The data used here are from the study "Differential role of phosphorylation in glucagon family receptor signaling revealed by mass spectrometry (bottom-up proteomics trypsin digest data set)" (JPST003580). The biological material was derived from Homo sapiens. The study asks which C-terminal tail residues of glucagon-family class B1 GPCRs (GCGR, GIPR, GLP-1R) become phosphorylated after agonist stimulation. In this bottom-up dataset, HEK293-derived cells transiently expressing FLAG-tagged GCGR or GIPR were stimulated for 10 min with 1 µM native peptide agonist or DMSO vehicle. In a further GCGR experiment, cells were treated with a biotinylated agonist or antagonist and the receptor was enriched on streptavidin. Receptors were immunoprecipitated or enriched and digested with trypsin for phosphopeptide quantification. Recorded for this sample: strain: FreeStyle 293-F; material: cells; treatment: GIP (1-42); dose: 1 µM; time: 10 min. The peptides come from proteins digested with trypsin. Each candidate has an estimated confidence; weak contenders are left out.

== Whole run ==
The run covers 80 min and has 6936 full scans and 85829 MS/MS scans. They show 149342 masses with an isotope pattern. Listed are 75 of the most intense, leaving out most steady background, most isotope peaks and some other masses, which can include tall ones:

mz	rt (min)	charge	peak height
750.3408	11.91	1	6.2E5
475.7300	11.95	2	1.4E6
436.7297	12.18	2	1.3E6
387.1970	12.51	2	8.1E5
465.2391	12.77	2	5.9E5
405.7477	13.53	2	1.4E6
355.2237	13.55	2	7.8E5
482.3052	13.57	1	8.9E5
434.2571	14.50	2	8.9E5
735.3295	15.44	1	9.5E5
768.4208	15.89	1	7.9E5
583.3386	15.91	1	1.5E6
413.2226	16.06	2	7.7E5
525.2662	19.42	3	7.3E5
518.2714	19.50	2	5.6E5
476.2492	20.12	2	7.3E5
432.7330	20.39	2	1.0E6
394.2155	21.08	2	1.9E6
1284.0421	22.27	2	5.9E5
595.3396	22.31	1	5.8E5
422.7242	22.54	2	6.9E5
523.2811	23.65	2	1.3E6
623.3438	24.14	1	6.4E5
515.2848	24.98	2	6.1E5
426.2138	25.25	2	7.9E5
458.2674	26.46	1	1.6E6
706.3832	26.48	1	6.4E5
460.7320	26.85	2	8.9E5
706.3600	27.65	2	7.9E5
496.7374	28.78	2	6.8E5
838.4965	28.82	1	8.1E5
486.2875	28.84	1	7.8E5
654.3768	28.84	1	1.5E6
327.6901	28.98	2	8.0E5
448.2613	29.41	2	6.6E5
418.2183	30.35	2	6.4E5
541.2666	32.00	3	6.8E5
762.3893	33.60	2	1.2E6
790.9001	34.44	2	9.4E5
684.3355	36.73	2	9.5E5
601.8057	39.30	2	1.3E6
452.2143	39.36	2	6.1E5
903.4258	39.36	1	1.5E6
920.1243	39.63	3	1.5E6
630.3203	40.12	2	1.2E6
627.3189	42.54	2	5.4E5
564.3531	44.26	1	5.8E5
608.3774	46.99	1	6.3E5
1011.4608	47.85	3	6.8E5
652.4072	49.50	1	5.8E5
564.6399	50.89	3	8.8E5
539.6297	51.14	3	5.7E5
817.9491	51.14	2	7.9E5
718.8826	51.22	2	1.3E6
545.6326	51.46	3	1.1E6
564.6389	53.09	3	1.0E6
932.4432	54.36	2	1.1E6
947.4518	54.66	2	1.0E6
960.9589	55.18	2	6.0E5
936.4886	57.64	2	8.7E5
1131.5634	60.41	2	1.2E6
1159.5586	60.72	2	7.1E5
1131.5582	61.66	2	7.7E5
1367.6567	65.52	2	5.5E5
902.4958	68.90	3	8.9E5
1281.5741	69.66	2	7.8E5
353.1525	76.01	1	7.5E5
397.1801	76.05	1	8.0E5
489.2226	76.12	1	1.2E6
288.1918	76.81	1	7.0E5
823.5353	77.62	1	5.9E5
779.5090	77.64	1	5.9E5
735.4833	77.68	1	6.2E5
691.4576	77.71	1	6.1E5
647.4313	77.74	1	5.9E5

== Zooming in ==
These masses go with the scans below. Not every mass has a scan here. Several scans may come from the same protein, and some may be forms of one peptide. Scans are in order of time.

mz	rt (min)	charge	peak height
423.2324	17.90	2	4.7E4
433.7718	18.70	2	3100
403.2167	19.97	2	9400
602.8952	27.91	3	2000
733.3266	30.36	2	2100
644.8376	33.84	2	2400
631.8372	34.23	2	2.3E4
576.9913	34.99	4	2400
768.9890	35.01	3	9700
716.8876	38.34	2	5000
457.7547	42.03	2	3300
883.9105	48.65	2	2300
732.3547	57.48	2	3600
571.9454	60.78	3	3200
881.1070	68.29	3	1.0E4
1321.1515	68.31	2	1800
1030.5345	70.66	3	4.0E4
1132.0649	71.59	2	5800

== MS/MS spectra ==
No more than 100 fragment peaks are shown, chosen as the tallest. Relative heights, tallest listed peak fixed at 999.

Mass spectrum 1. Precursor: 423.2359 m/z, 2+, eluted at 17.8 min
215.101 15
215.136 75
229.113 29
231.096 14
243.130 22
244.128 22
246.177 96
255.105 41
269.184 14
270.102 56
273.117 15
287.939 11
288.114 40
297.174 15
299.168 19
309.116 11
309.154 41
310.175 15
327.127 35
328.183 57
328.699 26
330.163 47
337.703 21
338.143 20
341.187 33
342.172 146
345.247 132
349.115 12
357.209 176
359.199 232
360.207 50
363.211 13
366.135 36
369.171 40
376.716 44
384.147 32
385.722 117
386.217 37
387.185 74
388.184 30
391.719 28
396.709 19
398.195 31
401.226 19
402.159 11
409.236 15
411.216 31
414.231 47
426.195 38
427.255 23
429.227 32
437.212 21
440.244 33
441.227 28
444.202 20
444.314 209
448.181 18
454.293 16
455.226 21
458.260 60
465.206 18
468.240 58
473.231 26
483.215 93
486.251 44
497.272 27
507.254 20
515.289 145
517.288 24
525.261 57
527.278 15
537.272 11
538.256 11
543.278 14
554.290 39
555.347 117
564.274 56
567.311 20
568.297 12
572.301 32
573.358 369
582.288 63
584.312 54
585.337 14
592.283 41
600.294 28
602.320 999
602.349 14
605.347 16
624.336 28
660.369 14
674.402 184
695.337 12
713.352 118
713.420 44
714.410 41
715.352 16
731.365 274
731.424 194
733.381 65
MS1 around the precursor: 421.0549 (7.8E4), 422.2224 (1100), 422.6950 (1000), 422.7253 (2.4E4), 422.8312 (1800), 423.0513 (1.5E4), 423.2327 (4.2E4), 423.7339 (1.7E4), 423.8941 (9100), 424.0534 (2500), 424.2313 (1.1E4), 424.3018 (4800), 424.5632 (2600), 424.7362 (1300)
Candidate sequences:
1. GGGTEVVVK, 0.99
Explained peaks:
m/z 573.358: y5+
m/z 444.314: y4+
m/z 731.424: y7+
m/z 674.402: y6+
m/z 357.209: y7-H2O++
m/z 345.247: y3+
m/z 385.722: y8-H2O++
m/z 555.347: y5-H2O+
m/z 246.177: y2+
m/z 483.215: b6-H2O+
m/z 387.185: internal GTEV
m/z 582.288: b7-H2O+
m/z 328.183: internal EVV
m/z 330.163: internal TEV
m/z 414.231: prec-H2O++
m/z 713.420: y7-H2O+
m/z 255.105: b4-H2O+
m/z 386.217: y8-NH3++
m/z 572.301: a7+
m/z 384.147: b5-H2O+
m/z 600.294: b7+
m/z 328.699: y6-H2O++
m/z 337.703: y6++
m/z 310.175: internal EVV-H2O
m/z 273.117: b4+
m/z 402.159: b5+

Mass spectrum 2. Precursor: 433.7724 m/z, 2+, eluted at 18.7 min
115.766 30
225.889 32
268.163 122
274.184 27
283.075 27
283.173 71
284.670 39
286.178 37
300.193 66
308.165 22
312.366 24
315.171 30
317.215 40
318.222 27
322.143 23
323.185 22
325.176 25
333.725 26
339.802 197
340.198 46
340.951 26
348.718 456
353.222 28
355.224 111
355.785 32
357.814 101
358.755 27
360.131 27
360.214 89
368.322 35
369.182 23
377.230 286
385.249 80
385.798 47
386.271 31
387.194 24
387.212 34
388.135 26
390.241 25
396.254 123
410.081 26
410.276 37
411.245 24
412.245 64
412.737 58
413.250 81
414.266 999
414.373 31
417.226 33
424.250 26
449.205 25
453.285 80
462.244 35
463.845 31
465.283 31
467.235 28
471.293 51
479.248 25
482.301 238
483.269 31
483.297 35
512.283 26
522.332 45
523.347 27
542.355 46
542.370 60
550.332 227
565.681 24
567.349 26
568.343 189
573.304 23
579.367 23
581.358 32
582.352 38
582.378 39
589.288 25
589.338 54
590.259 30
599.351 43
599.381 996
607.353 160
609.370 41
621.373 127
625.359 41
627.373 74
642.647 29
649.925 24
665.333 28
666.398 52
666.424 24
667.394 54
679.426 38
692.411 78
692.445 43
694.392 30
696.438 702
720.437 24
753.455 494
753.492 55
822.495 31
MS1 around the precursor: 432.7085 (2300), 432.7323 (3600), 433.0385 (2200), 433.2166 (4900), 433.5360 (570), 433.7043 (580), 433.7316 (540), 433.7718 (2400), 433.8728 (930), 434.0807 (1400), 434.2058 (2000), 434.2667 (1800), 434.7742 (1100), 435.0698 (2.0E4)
Candidate sequences:
1. LGPGKPGLK, 0.90
Explained peaks:
m/z 414.266: y4+
m/z 599.381: y6+
m/z 696.438: y7+
m/z 753.455: y8+
m/z 348.718: y7++
m/z 377.230: y8++
m/z 550.332: b6+
m/z 607.353: b7+
m/z 396.254: y4-H2O+
m/z 268.163: b3+
m/z 453.285: b5+
m/z 283.173: internal PGK
m/z 300.193: y6++
m/z 542.370: y5+
m/z 589.338: b7-H2O+
m/z 522.332: a6+
m/z 317.215: y3+
m/z 679.426: y7-NH3+
m/z 582.352: y6-NH3+
m/z 720.437: b8+

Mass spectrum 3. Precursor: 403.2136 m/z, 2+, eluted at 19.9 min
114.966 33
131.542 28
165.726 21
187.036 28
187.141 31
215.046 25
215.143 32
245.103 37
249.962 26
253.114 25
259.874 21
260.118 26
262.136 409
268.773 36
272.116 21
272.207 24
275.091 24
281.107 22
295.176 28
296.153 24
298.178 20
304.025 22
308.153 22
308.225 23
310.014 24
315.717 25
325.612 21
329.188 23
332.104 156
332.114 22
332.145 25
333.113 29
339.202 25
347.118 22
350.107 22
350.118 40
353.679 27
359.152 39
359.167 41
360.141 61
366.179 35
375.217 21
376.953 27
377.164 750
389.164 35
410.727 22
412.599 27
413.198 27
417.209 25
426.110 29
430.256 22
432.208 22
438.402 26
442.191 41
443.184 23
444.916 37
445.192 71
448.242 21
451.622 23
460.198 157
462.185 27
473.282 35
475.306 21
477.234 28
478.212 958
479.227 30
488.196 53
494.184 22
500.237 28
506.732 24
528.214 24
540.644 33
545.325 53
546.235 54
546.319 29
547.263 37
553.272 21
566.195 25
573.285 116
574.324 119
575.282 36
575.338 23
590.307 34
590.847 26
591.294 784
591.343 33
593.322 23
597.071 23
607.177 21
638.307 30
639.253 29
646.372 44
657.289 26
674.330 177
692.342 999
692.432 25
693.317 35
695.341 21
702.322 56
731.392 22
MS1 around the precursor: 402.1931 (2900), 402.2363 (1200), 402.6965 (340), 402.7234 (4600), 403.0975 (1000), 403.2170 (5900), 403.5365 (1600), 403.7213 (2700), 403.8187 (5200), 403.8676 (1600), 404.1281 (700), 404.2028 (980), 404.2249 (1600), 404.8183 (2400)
Candidate sequences:
1. LTSELDK, 0.65
2. other, 0.35
Explained peaks:
m/z 692.342: y6+
m/z 591.294: y5+
m/z 262.136: y2+
m/z 674.330: y6-H2O+
m/z 573.285: y5-H2O+
m/z 445.192: internal SELD
m/z 215.143: b2+
m/z 187.141: a2+
m/z 413.198: b4-H2O+
m/z 296.153: y5++
m/z 375.217: y3+

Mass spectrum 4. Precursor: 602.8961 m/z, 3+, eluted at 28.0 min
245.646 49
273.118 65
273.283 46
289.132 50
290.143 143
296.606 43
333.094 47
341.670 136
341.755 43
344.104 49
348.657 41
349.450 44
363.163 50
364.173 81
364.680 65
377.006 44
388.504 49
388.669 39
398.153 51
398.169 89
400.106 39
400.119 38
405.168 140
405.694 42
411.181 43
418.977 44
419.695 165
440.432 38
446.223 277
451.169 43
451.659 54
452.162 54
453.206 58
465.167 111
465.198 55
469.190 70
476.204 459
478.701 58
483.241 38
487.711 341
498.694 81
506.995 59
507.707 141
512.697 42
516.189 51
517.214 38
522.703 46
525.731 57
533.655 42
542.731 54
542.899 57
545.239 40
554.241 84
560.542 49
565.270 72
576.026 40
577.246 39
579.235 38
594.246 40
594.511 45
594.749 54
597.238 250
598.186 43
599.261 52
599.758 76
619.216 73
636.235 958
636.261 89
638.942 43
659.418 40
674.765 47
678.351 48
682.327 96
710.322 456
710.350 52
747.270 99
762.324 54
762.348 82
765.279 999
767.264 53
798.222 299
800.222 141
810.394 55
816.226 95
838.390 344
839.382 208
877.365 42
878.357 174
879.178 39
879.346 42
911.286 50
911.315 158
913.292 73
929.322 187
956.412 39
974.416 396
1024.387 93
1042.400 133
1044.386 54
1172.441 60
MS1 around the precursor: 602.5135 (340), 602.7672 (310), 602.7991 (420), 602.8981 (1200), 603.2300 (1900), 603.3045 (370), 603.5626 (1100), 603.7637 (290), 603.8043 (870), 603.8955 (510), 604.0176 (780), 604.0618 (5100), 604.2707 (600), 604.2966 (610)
Candidate sequences:
1. EC(+57.02)C(+57.02)H(+57.02)GDLLEC(+57.02)ADDR, 0.30
2. (+57.02)-EC(+57.02)C(+57.02)HGDLLEC(+57.02)ADDR, 0.30
3. EC(+57.02)C(+57.02)HGD(+57.02)LLEC(+57.02)ADDR, 0.05
4. E(+57.02)C(+57.02)C(+57.02)HGDLLEC(+57.02)ADDR, 0.05
5. other, 0.30
The site of the modification is ambiguous.
Explained peaks (first sequence):
m/z 765.279: y6+
m/z 636.235: y5+
m/z 476.204: y4+
m/z 974.416: y8-NH3+
m/z 487.711: y8-NH3++
m/z 798.222: b6-H2O+
m/z 929.322: b7+
m/z 878.357: y7+
m/z 911.315: b7-H2O+
m/z 290.143: y2+
m/z 405.168: y3+
m/z 1042.400: b8+
m/z 465.167: b7++
m/z 747.270: y6-H2O+
m/z 816.226: b6+
m/z 1024.387: b8-H2O+
m/z 619.216: y5-NH3+
m/z 273.118: y2-NH3+
m/z 512.697: b8-H2O++
m/z 545.239: y9-NH3++

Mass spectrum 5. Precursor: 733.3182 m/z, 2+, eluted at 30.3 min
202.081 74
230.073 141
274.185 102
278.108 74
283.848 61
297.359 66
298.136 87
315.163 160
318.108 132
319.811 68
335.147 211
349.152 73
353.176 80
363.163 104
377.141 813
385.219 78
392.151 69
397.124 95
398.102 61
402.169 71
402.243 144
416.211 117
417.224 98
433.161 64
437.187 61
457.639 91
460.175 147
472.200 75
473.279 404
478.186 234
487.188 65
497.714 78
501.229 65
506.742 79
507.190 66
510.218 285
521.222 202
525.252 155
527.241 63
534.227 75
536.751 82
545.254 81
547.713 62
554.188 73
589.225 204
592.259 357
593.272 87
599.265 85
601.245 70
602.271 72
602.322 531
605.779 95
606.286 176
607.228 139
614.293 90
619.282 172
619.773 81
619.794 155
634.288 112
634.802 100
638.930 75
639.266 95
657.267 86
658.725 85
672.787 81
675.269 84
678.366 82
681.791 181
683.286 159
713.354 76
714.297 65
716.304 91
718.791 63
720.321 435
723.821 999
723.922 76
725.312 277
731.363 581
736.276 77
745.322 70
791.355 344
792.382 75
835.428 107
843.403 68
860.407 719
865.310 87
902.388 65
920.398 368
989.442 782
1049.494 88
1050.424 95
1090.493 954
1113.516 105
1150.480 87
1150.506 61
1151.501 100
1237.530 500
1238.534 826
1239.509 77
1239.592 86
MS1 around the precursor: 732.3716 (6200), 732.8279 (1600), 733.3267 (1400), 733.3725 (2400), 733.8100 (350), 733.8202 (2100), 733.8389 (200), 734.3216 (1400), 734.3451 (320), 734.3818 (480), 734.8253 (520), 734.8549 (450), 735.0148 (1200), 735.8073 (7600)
Candidate sequences:
1. QVSTEEAQAWC(+57.02)R picked at isotope +1, 0.85
2. other, 0.15
Explained peaks:
m/z 723.821: prec-H2O++
m/z 1238.534: y10+ isotope
m/z 1237.530: y10+
m/z 720.321: y5+
m/z 920.398: y7+
m/z 592.259: y4+
m/z 791.355: y6+
m/z 335.147: y2+
m/z 521.222: y3+
m/z 315.163: b3+
m/z 416.211: b4+
m/z 1150.480: y9+
m/z 298.136: b3-NH3+
m/z 657.267: b6-NH3+
m/z 545.254: b5+
m/z 745.322: b7+
m/z 902.388: y7-H2O+
m/z 527.241: b5-H2O+

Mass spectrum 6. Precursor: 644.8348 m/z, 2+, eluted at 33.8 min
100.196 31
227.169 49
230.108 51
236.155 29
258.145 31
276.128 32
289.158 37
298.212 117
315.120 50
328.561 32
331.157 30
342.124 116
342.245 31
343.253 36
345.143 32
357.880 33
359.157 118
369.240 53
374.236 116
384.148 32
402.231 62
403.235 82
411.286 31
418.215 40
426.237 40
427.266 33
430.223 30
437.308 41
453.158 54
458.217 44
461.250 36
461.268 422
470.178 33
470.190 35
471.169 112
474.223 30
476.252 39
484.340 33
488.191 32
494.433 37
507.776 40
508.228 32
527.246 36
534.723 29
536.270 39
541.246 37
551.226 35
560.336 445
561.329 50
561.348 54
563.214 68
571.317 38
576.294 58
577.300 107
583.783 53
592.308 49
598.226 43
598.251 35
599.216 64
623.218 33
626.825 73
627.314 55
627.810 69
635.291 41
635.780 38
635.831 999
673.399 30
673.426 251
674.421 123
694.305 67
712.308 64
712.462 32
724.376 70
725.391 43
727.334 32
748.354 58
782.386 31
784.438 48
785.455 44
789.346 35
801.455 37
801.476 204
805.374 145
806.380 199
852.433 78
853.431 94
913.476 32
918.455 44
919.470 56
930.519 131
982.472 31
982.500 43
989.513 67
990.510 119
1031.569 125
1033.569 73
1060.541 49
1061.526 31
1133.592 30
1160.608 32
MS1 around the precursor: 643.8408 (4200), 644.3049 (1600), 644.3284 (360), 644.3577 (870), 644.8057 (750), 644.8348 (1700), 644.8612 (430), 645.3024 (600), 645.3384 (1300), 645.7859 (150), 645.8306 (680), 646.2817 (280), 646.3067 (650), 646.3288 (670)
Candidate sequences:
1. QETEQLVSNLK, 0.99
Explained peaks:
m/z 635.831: prec-H2O++
m/z 560.336: y5+
m/z 461.268: y4+
m/z 673.426: y6+
m/z 801.476: y7+
m/z 930.519: y8+
m/z 1031.569: y9+
m/z 359.157: b3+
m/z 342.124: b3-NH3+
m/z 374.236: y3+
m/z 471.169: b4-NH3+
m/z 712.308: b6-NH3+
m/z 230.108: a2+
m/z 507.776: y9-NH3++
m/z 488.191: b4+
m/z 1160.608: y10+
m/z 331.157: a3+

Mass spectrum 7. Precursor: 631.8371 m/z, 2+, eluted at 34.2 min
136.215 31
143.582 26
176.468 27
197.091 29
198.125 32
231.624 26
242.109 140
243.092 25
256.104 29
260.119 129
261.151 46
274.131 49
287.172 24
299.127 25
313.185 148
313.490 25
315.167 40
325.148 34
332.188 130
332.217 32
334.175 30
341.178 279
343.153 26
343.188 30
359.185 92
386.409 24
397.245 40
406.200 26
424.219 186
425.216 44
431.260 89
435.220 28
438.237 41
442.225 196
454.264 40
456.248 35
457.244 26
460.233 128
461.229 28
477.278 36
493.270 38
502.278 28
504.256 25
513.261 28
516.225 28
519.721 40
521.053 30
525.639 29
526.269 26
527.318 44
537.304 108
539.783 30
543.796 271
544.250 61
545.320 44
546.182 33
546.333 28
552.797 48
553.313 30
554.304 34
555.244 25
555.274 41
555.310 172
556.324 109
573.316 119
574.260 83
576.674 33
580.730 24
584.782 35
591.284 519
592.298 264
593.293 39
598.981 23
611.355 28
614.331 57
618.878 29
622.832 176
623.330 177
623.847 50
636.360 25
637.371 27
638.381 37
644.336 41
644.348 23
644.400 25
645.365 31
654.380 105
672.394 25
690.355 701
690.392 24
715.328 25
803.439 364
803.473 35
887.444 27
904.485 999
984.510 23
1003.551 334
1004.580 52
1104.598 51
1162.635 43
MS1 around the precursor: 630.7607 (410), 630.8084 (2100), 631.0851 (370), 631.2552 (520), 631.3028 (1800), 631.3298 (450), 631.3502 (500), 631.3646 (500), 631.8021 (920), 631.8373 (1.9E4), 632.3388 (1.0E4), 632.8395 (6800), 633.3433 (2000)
Candidate sequences:
1. TGTVTIVC(+57.02)VANK, 0.99
Explained peaks:
m/z 904.485: y8+
m/z 690.355: y6+
m/z 591.284: y5+
m/z 803.439: y7+
m/z 1003.551: y9+
m/z 341.178: b4-H2O+
m/z 543.796: y10-H2O++
m/z 442.225: b5-H2O+
m/z 623.330: prec-NH3++
m/z 622.832: prec-H2O++
m/z 555.310: b6-H2O+
m/z 242.109: b3-H2O+
m/z 332.188: y3+
m/z 260.119: b3+
m/z 460.233: b5+
m/z 573.316: b6+
m/z 654.380: b7-H2O+
m/z 359.185: b4+
m/z 431.260: y4+
m/z 574.260: y5-NH3+
m/z 1104.598: y10+
m/z 552.797: y10++
m/z 261.151: y2+
m/z 545.320: a6+
m/z 315.167: y3-NH3+
m/z 493.270: y9-H2O++
m/z 502.278: y9++
m/z 887.444: y8-NH3+
m/z 672.394: b7+
m/z 984.510: b10-H2O+

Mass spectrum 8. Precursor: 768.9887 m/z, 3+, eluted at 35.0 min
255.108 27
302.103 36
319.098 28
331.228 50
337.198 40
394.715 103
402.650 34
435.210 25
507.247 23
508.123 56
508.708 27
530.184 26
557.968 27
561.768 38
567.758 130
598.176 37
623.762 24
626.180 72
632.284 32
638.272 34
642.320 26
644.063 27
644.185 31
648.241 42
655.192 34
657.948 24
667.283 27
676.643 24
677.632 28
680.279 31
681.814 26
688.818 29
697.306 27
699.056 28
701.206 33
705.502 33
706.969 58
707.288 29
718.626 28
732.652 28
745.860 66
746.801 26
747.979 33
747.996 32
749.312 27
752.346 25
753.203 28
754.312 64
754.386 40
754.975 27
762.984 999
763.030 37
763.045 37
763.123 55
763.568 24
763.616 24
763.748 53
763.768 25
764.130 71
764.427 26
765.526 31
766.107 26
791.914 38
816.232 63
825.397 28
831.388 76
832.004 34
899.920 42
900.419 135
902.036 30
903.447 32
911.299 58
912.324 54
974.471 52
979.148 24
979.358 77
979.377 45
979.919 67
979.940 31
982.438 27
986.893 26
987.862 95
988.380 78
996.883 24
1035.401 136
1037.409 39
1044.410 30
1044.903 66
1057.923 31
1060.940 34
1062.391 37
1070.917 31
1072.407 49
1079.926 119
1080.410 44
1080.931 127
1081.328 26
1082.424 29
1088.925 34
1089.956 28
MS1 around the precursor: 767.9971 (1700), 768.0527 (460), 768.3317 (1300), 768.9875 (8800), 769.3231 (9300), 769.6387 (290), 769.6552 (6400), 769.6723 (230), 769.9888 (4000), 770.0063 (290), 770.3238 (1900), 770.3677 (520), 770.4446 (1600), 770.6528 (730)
Candidate sequences:
1. (+57.02)-EC(+57.02)C(+57.02)HGDLLEC(+57.02)ADDRADLAK, 0.85
2. other, 0.15
Explained peaks:
m/z 762.984: prec-H2O+++
m/z 1035.401: b17-H2O++
m/z 567.758: y10++
m/z 1079.926: b18++
m/z 394.715: y7++
m/z 987.862: b16++
m/z 979.358: b16-NH3++
m/z 831.388: y15++
m/z 626.180: b4-H2O+
m/z 1044.903: b17++ isotope
m/z 816.232: b6+
m/z 911.299: b7-H2O+
m/z 706.969: y18+++
m/z 974.471: y9+
m/z 331.228: y3+
m/z 899.920: y16++
m/z 337.198: y6++
m/z 701.206: b5+
m/z 632.284: y11++
m/z 903.447: y8+
m/z 644.185: b4+
m/z 979.940: y17++
m/z 1070.917: b18-H2O++
m/z 1044.410: b17++
m/z 688.818: y12++
m/z 319.098: a2+
m/z 623.762: y11-NH3++

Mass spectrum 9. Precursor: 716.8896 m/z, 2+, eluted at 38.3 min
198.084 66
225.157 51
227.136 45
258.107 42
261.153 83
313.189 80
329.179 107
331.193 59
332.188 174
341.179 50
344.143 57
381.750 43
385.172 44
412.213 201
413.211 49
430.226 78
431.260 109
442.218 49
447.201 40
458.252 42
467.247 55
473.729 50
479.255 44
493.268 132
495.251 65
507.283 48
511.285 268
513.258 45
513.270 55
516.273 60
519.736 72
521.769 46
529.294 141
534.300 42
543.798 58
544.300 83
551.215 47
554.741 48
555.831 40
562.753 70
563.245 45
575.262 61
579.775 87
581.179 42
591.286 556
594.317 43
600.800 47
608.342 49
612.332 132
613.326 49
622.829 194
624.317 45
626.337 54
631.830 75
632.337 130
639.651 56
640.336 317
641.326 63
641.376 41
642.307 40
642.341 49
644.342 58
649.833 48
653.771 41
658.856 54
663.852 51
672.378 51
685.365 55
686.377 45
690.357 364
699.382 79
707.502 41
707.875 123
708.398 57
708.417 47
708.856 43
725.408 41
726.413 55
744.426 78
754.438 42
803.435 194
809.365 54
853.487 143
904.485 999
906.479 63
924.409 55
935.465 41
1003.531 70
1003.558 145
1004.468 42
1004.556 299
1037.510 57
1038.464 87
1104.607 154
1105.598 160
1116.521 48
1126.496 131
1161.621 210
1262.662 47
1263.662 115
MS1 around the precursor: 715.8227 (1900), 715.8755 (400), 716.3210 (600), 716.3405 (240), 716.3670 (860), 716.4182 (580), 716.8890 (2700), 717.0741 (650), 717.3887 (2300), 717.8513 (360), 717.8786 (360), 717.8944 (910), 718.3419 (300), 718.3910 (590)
Relative to scan 7, this peptide measures about 170.11 Da heavier. Shared peaks include that scan's y3+, y4+, y5+, y6+, y7+, y8+, y9+ and y10+. Moved by the same mass: that scan's b3+ to 430.226 (b5+ here), b4+ to 529.294 (b6+ here).
Candidate sequences:
1. VATGTVTIVC(+57.02)VANK, 0.99
Explained peaks:
m/z 904.485: y8+
m/z 591.286: y5+
m/z 690.357: y6+
m/z 511.285: b6-H2O+
m/z 1161.621: y11+
m/z 412.213: b5-H2O+
m/z 803.435: y7+
m/z 622.829: y12-H2O++
m/z 332.188: y3+
m/z 1104.607: y10+
m/z 1003.558: y9+
m/z 529.294: b6+
m/z 493.268: y9-H2O++
m/z 612.332: b7-H2O+
m/z 707.875: prec-H2O++
m/z 431.260: y4+
m/z 329.179: b4+
m/z 261.153: y2+
m/z 544.300: y10-NH3++
m/z 430.226: b5+
m/z 631.830: y12++
m/z 543.798: y10-H2O++
m/z 658.856: y13-NH3++
m/z 1262.662: y12+
m/z 725.408: b8-H2O+

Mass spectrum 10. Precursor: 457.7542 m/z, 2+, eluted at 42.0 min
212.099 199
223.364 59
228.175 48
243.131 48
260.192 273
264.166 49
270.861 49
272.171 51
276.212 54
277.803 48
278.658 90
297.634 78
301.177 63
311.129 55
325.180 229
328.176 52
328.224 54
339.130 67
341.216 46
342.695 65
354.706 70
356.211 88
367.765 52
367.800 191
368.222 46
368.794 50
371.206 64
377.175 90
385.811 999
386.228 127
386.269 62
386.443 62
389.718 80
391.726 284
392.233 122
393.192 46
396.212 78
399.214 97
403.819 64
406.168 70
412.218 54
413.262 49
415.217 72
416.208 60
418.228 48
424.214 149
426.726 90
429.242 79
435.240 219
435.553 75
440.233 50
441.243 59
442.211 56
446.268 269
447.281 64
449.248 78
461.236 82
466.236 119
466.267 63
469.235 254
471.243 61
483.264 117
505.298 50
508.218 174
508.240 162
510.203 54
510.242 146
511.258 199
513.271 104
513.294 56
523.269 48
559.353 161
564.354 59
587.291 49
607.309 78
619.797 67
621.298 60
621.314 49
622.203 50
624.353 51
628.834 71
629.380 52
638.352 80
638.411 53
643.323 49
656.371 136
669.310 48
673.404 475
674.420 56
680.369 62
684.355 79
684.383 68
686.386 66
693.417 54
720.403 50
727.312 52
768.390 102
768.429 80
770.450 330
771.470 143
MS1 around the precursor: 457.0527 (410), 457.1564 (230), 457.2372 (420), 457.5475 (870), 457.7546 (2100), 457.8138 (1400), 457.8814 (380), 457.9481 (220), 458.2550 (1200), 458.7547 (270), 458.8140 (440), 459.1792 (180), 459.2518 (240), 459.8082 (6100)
Candidate sequences:
1. PSNGIWIK, 0.55
2. GNSPLWLK, 0.05
3. other, 0.40
More than one peptide fits the precursor and some of the fragments.
Explained peaks (first sequence):
m/z 260.192: y2+
m/z 446.268: y3+
m/z 469.235: b5+
m/z 559.353: y4+
m/z 768.390: b7+
m/z 429.242: y3-NH3+

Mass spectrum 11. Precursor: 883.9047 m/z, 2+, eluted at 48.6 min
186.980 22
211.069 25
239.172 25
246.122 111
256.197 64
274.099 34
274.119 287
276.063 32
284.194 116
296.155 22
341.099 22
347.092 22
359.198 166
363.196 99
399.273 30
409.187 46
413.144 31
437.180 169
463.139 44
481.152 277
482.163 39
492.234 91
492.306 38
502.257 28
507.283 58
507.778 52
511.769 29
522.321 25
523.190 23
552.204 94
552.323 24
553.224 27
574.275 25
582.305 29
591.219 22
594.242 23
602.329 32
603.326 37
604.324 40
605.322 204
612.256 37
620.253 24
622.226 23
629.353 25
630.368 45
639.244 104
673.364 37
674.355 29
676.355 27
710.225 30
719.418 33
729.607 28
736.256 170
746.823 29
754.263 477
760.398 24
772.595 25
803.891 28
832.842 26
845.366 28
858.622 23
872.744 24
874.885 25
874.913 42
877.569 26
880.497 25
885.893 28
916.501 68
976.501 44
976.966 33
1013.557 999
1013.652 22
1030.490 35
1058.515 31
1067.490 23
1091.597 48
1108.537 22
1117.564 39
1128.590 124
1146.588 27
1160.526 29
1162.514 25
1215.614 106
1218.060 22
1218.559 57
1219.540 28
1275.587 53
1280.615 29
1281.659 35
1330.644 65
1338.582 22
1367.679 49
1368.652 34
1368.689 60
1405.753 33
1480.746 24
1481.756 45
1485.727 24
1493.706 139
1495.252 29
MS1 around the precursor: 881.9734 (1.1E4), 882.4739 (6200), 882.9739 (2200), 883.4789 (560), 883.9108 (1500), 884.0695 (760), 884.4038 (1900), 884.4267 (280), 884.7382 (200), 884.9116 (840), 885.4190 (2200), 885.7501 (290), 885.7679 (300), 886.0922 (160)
Candidate sequences:
1. C(+57.02)LYDSDPPTLLETSR, 0.99
Explained peaks:
m/z 1013.557: y9+
m/z 754.263: b6+
m/z 274.119: b2+
m/z 481.152: internal YDSD
m/z 605.322: y5+
m/z 736.256: b6-H2O+
m/z 437.180: b3+
m/z 1493.706: y13+
m/z 1128.590: y10+
m/z 246.122: a2+
m/z 1215.614: y11+
m/z 639.244: b5+
m/z 363.196: y3+
m/z 552.204: b4+
m/z 492.234: y4+
m/z 916.501: y8+
m/z 1330.644: y12+
m/z 507.283: y9++
m/z 1275.587: b11+
m/z 409.187: a3+
m/z 874.913: prec-H2O++
m/z 803.891: y14++
m/z 1162.514: b10+

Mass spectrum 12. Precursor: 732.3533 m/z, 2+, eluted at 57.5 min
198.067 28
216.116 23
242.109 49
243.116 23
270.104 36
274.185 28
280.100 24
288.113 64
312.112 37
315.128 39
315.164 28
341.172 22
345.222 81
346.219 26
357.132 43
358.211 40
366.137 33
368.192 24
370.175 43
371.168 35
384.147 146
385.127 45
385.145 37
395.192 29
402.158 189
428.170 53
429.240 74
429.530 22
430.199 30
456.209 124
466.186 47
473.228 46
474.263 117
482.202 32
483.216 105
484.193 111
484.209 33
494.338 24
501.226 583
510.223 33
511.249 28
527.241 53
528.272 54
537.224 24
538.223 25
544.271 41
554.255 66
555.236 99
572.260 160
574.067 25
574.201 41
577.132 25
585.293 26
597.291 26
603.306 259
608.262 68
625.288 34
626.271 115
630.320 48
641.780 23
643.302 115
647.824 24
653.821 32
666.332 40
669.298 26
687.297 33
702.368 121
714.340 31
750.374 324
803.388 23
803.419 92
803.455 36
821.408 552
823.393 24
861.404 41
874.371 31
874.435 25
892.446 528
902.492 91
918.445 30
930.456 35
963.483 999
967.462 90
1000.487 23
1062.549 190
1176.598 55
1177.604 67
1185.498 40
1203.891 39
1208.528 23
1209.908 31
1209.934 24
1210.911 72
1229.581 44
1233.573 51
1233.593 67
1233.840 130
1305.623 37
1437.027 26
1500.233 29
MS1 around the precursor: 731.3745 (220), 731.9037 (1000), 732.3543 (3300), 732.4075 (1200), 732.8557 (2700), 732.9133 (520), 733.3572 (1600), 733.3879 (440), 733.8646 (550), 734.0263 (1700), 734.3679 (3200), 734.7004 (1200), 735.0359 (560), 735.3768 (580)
Candidate sequences:
1. DATNVAAAFEEAVR, 0.99
Explained peaks:
m/z 963.483: y9+
m/z 501.226: b5+
m/z 821.408: y7+
m/z 892.446: y8+
m/z 750.374: y6+
m/z 603.306: y5+
m/z 1062.549: y10+
m/z 402.158: b4+
m/z 572.260: b6+
m/z 384.147: b4-H2O+
m/z 474.263: y4+
m/z 643.302: b7+
m/z 626.271: b7-NH3+
m/z 483.216: b5-H2O+
m/z 555.236: b6-NH3+
m/z 345.222: y3+
m/z 1177.604: y11+ isotope
m/z 554.255: b6-H2O+
m/z 1176.598: y11+
m/z 630.320: y12-H2O++
m/z 473.228: a5+
m/z 544.271: a6+
m/z 861.404: b9+
m/z 666.332: y13-NH3++
m/z 270.104: b3-H2O+
m/z 625.288: b7-H2O+
m/z 714.340: b8+
m/z 274.185: y2+
m/z 315.164: internal TNV
m/z 585.293: y5-H2O+
m/z 874.435: y8-H2O+

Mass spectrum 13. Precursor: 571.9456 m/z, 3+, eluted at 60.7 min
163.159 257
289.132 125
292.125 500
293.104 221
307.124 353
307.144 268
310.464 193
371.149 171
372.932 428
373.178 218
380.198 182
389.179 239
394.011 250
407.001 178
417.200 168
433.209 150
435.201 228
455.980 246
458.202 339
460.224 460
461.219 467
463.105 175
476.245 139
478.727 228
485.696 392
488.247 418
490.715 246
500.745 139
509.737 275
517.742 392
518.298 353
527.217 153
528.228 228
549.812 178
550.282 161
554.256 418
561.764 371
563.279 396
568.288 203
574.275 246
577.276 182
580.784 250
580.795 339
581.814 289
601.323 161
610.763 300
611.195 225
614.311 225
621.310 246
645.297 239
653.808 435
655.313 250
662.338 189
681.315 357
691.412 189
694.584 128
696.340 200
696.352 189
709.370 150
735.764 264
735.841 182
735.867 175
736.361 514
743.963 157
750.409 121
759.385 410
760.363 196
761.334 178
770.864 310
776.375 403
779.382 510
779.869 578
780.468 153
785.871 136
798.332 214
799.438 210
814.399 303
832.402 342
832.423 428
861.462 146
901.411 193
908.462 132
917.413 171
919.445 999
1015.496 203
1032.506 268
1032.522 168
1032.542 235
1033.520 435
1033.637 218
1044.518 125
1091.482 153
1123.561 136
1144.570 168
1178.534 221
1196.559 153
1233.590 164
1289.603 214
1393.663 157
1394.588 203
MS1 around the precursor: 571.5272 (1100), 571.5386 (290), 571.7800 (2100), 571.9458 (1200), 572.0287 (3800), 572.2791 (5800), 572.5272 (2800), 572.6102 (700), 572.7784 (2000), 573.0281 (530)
Candidate sequences: unknown

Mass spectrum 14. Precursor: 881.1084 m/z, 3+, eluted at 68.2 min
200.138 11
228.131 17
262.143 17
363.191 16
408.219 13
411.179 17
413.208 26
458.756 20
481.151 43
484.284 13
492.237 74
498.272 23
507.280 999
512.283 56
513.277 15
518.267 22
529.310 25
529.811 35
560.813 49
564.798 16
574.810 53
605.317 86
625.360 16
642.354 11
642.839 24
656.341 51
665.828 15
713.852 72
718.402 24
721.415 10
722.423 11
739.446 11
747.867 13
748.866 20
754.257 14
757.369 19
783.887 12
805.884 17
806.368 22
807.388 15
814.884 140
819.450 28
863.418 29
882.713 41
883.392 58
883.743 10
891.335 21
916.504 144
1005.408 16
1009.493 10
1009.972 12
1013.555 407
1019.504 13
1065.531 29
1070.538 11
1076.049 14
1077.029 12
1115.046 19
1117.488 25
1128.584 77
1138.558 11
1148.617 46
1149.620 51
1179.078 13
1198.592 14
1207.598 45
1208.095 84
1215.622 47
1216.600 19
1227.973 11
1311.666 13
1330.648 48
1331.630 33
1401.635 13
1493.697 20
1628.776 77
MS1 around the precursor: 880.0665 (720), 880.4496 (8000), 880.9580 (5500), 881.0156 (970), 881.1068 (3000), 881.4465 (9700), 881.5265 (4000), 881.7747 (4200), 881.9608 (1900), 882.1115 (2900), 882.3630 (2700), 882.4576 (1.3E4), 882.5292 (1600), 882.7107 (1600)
Compared with scan 11, this peptide measures about 874.51 Da heavier. Recurring here: scan 11's y5+, y8+, y9+, y9++, y10+, y11+, y12+ and y13+. Moved by the same mass: scan 11's b2+ to 1148.617 (b10+ here), b3+ to 1311.666 (b11+ here), b6+ to 1628.776 (b14+ here).
Candidate sequences:
1. NLGQVLLHC(+57.02)LYDSDPPTLLETSR, 0.99
Explained peaks:
m/z 507.280: y9++
m/z 1013.555: y9+
m/z 916.504: y8+
m/z 814.884: b14++
m/z 605.317: y5+
m/z 1208.095: y21++ isotope
m/z 1128.584: y10+
m/z 1628.776: b14+
m/z 492.237: y4+
m/z 713.852: b12++
m/z 512.283: b5+
m/z 574.810: b10++
m/z 1149.620: b10+ isotope
m/z 656.341: b11++
m/z 1330.648: y12+
m/z 1215.622: y11+
m/z 1148.617: b10+
m/z 1207.598: y21++
m/z 481.151: internal YDSD
m/z 863.418: b15++
m/z 1065.531: y18++
m/z 819.450: y7+
m/z 413.208: b4+
m/z 718.402: y6+
m/z 498.272: y9-H2O++
m/z 518.267: b9++
m/z 806.368: b14-NH3++
m/z 748.866: b13-NH3++
m/z 458.756: y8++
m/z 1493.697: y13+
m/z 1115.046: y19++
m/z 757.369: b13++
m/z 805.884: b14-H2O++
m/z 228.131: b2+
m/z 411.179: internal LHC(+57.02)
m/z 564.798: y10++
m/z 363.191: y3+
m/z 625.360: b6+
m/z 665.828: y12++
m/z 1198.592: y11-NH3+
m/z 1311.666: b11+
m/z 1179.078: y20++
m/z 484.284: a5+
m/z 200.138: a2+
m/z 721.415: b7-NH3+

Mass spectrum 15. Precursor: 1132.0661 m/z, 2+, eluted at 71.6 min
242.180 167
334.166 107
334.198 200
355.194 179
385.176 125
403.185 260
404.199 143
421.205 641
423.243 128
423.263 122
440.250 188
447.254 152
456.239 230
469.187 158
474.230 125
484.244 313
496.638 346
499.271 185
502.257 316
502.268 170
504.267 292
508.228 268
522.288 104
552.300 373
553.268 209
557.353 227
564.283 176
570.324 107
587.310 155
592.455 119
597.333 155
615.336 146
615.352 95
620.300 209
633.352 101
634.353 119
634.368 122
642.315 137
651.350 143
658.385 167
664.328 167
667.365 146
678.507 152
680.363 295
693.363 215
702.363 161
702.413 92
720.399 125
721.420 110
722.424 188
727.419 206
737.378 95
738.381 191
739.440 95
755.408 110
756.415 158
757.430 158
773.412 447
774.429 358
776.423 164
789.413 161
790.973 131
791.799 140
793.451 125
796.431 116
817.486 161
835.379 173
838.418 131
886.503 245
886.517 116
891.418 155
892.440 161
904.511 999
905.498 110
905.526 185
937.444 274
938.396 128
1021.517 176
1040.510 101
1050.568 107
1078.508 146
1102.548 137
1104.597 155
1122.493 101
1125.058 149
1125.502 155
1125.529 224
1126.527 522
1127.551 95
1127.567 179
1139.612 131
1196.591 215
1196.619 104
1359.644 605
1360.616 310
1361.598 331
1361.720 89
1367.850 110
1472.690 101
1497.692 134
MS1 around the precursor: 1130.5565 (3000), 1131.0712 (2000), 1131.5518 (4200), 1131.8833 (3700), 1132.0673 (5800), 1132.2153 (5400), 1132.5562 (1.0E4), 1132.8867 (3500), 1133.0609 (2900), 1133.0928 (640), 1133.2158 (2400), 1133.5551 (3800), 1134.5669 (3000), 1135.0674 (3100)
Candidate sequences:
1. SVFSVLSAIYASQTEQEYLK, 0.90
Explained peaks:
m/z 904.511: b9+
m/z 421.205: b4+
m/z 1359.644: y11+
m/z 773.412: b8-H2O+
m/z 552.300: y4+
m/z 680.363: y5+
m/z 886.503: b9-H2O+
m/z 1125.529: y9+
m/z 1196.591: y10+
m/z 502.268: b5-H2O+
m/z 892.440: y7-H2O+
m/z 720.399: b7+
m/z 423.263: y3+
m/z 633.352: b6+
m/z 615.352: b6-H2O+

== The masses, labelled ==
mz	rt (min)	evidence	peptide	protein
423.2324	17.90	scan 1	GGGTEVVVK	-
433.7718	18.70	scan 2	LGPGKPGLK	-
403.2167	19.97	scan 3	LTSELDK (uncertain)	CDC42BPA, if the peptide is right
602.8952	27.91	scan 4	EC(+57.02)C(+57.02)H(+57.02)GDLLEC(+57.02)ADDR (only a guess)	ALB of Bos taurus, a contaminant, if the peptide is right
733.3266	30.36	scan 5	QVSTEEAQAWC(+57.02)R picked at isotope +1	RAB9A
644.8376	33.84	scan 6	QETEQLVSNLK	MYO5A
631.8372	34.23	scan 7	TGTVTIVC(+57.02)VANK	-
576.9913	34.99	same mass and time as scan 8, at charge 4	(+57.02)-EC(+57.02)C(+57.02)HGDLLEC(+57.02)ADDRADLAK	ALB of Bos taurus, a contaminant
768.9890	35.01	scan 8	(+57.02)-EC(+57.02)C(+57.02)HGDLLEC(+57.02)ADDRADLAK	ALB of Bos taurus, a contaminant
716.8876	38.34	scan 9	VATGTVTIVC(+57.02)VANK	-
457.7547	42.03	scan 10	PSNGIWIK (uncertain)	-
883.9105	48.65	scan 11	C(+57.02)LYDSDPPTLLETSR	SAAL1
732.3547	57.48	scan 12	DATNVAAAFEEAVR	RAB9A
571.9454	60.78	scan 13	no label	-
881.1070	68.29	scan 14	NLGQVLLHC(+57.02)LYDSDPPTLLETSR	SAAL1
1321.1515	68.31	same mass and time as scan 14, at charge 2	NLGQVLLHC(+57.02)LYDSDPPTLLETSR	SAAL1
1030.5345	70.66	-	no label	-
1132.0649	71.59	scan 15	SVFSVLSAIYASQTEQEYLK	SAAL1

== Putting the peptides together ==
- Scans 5 and 12: 2 peptides of Ras-related protein Rab-9A (RAB9A, P51151). These scans cover residues 132-143 and 157-170 of its 201 residues.
- Scans 11, 14 and 15: 3 peptides of Protein SAAL1 (SAAL1, Q96ER3). These scans cover residues 136-158 and 325-344 of its 474 residues.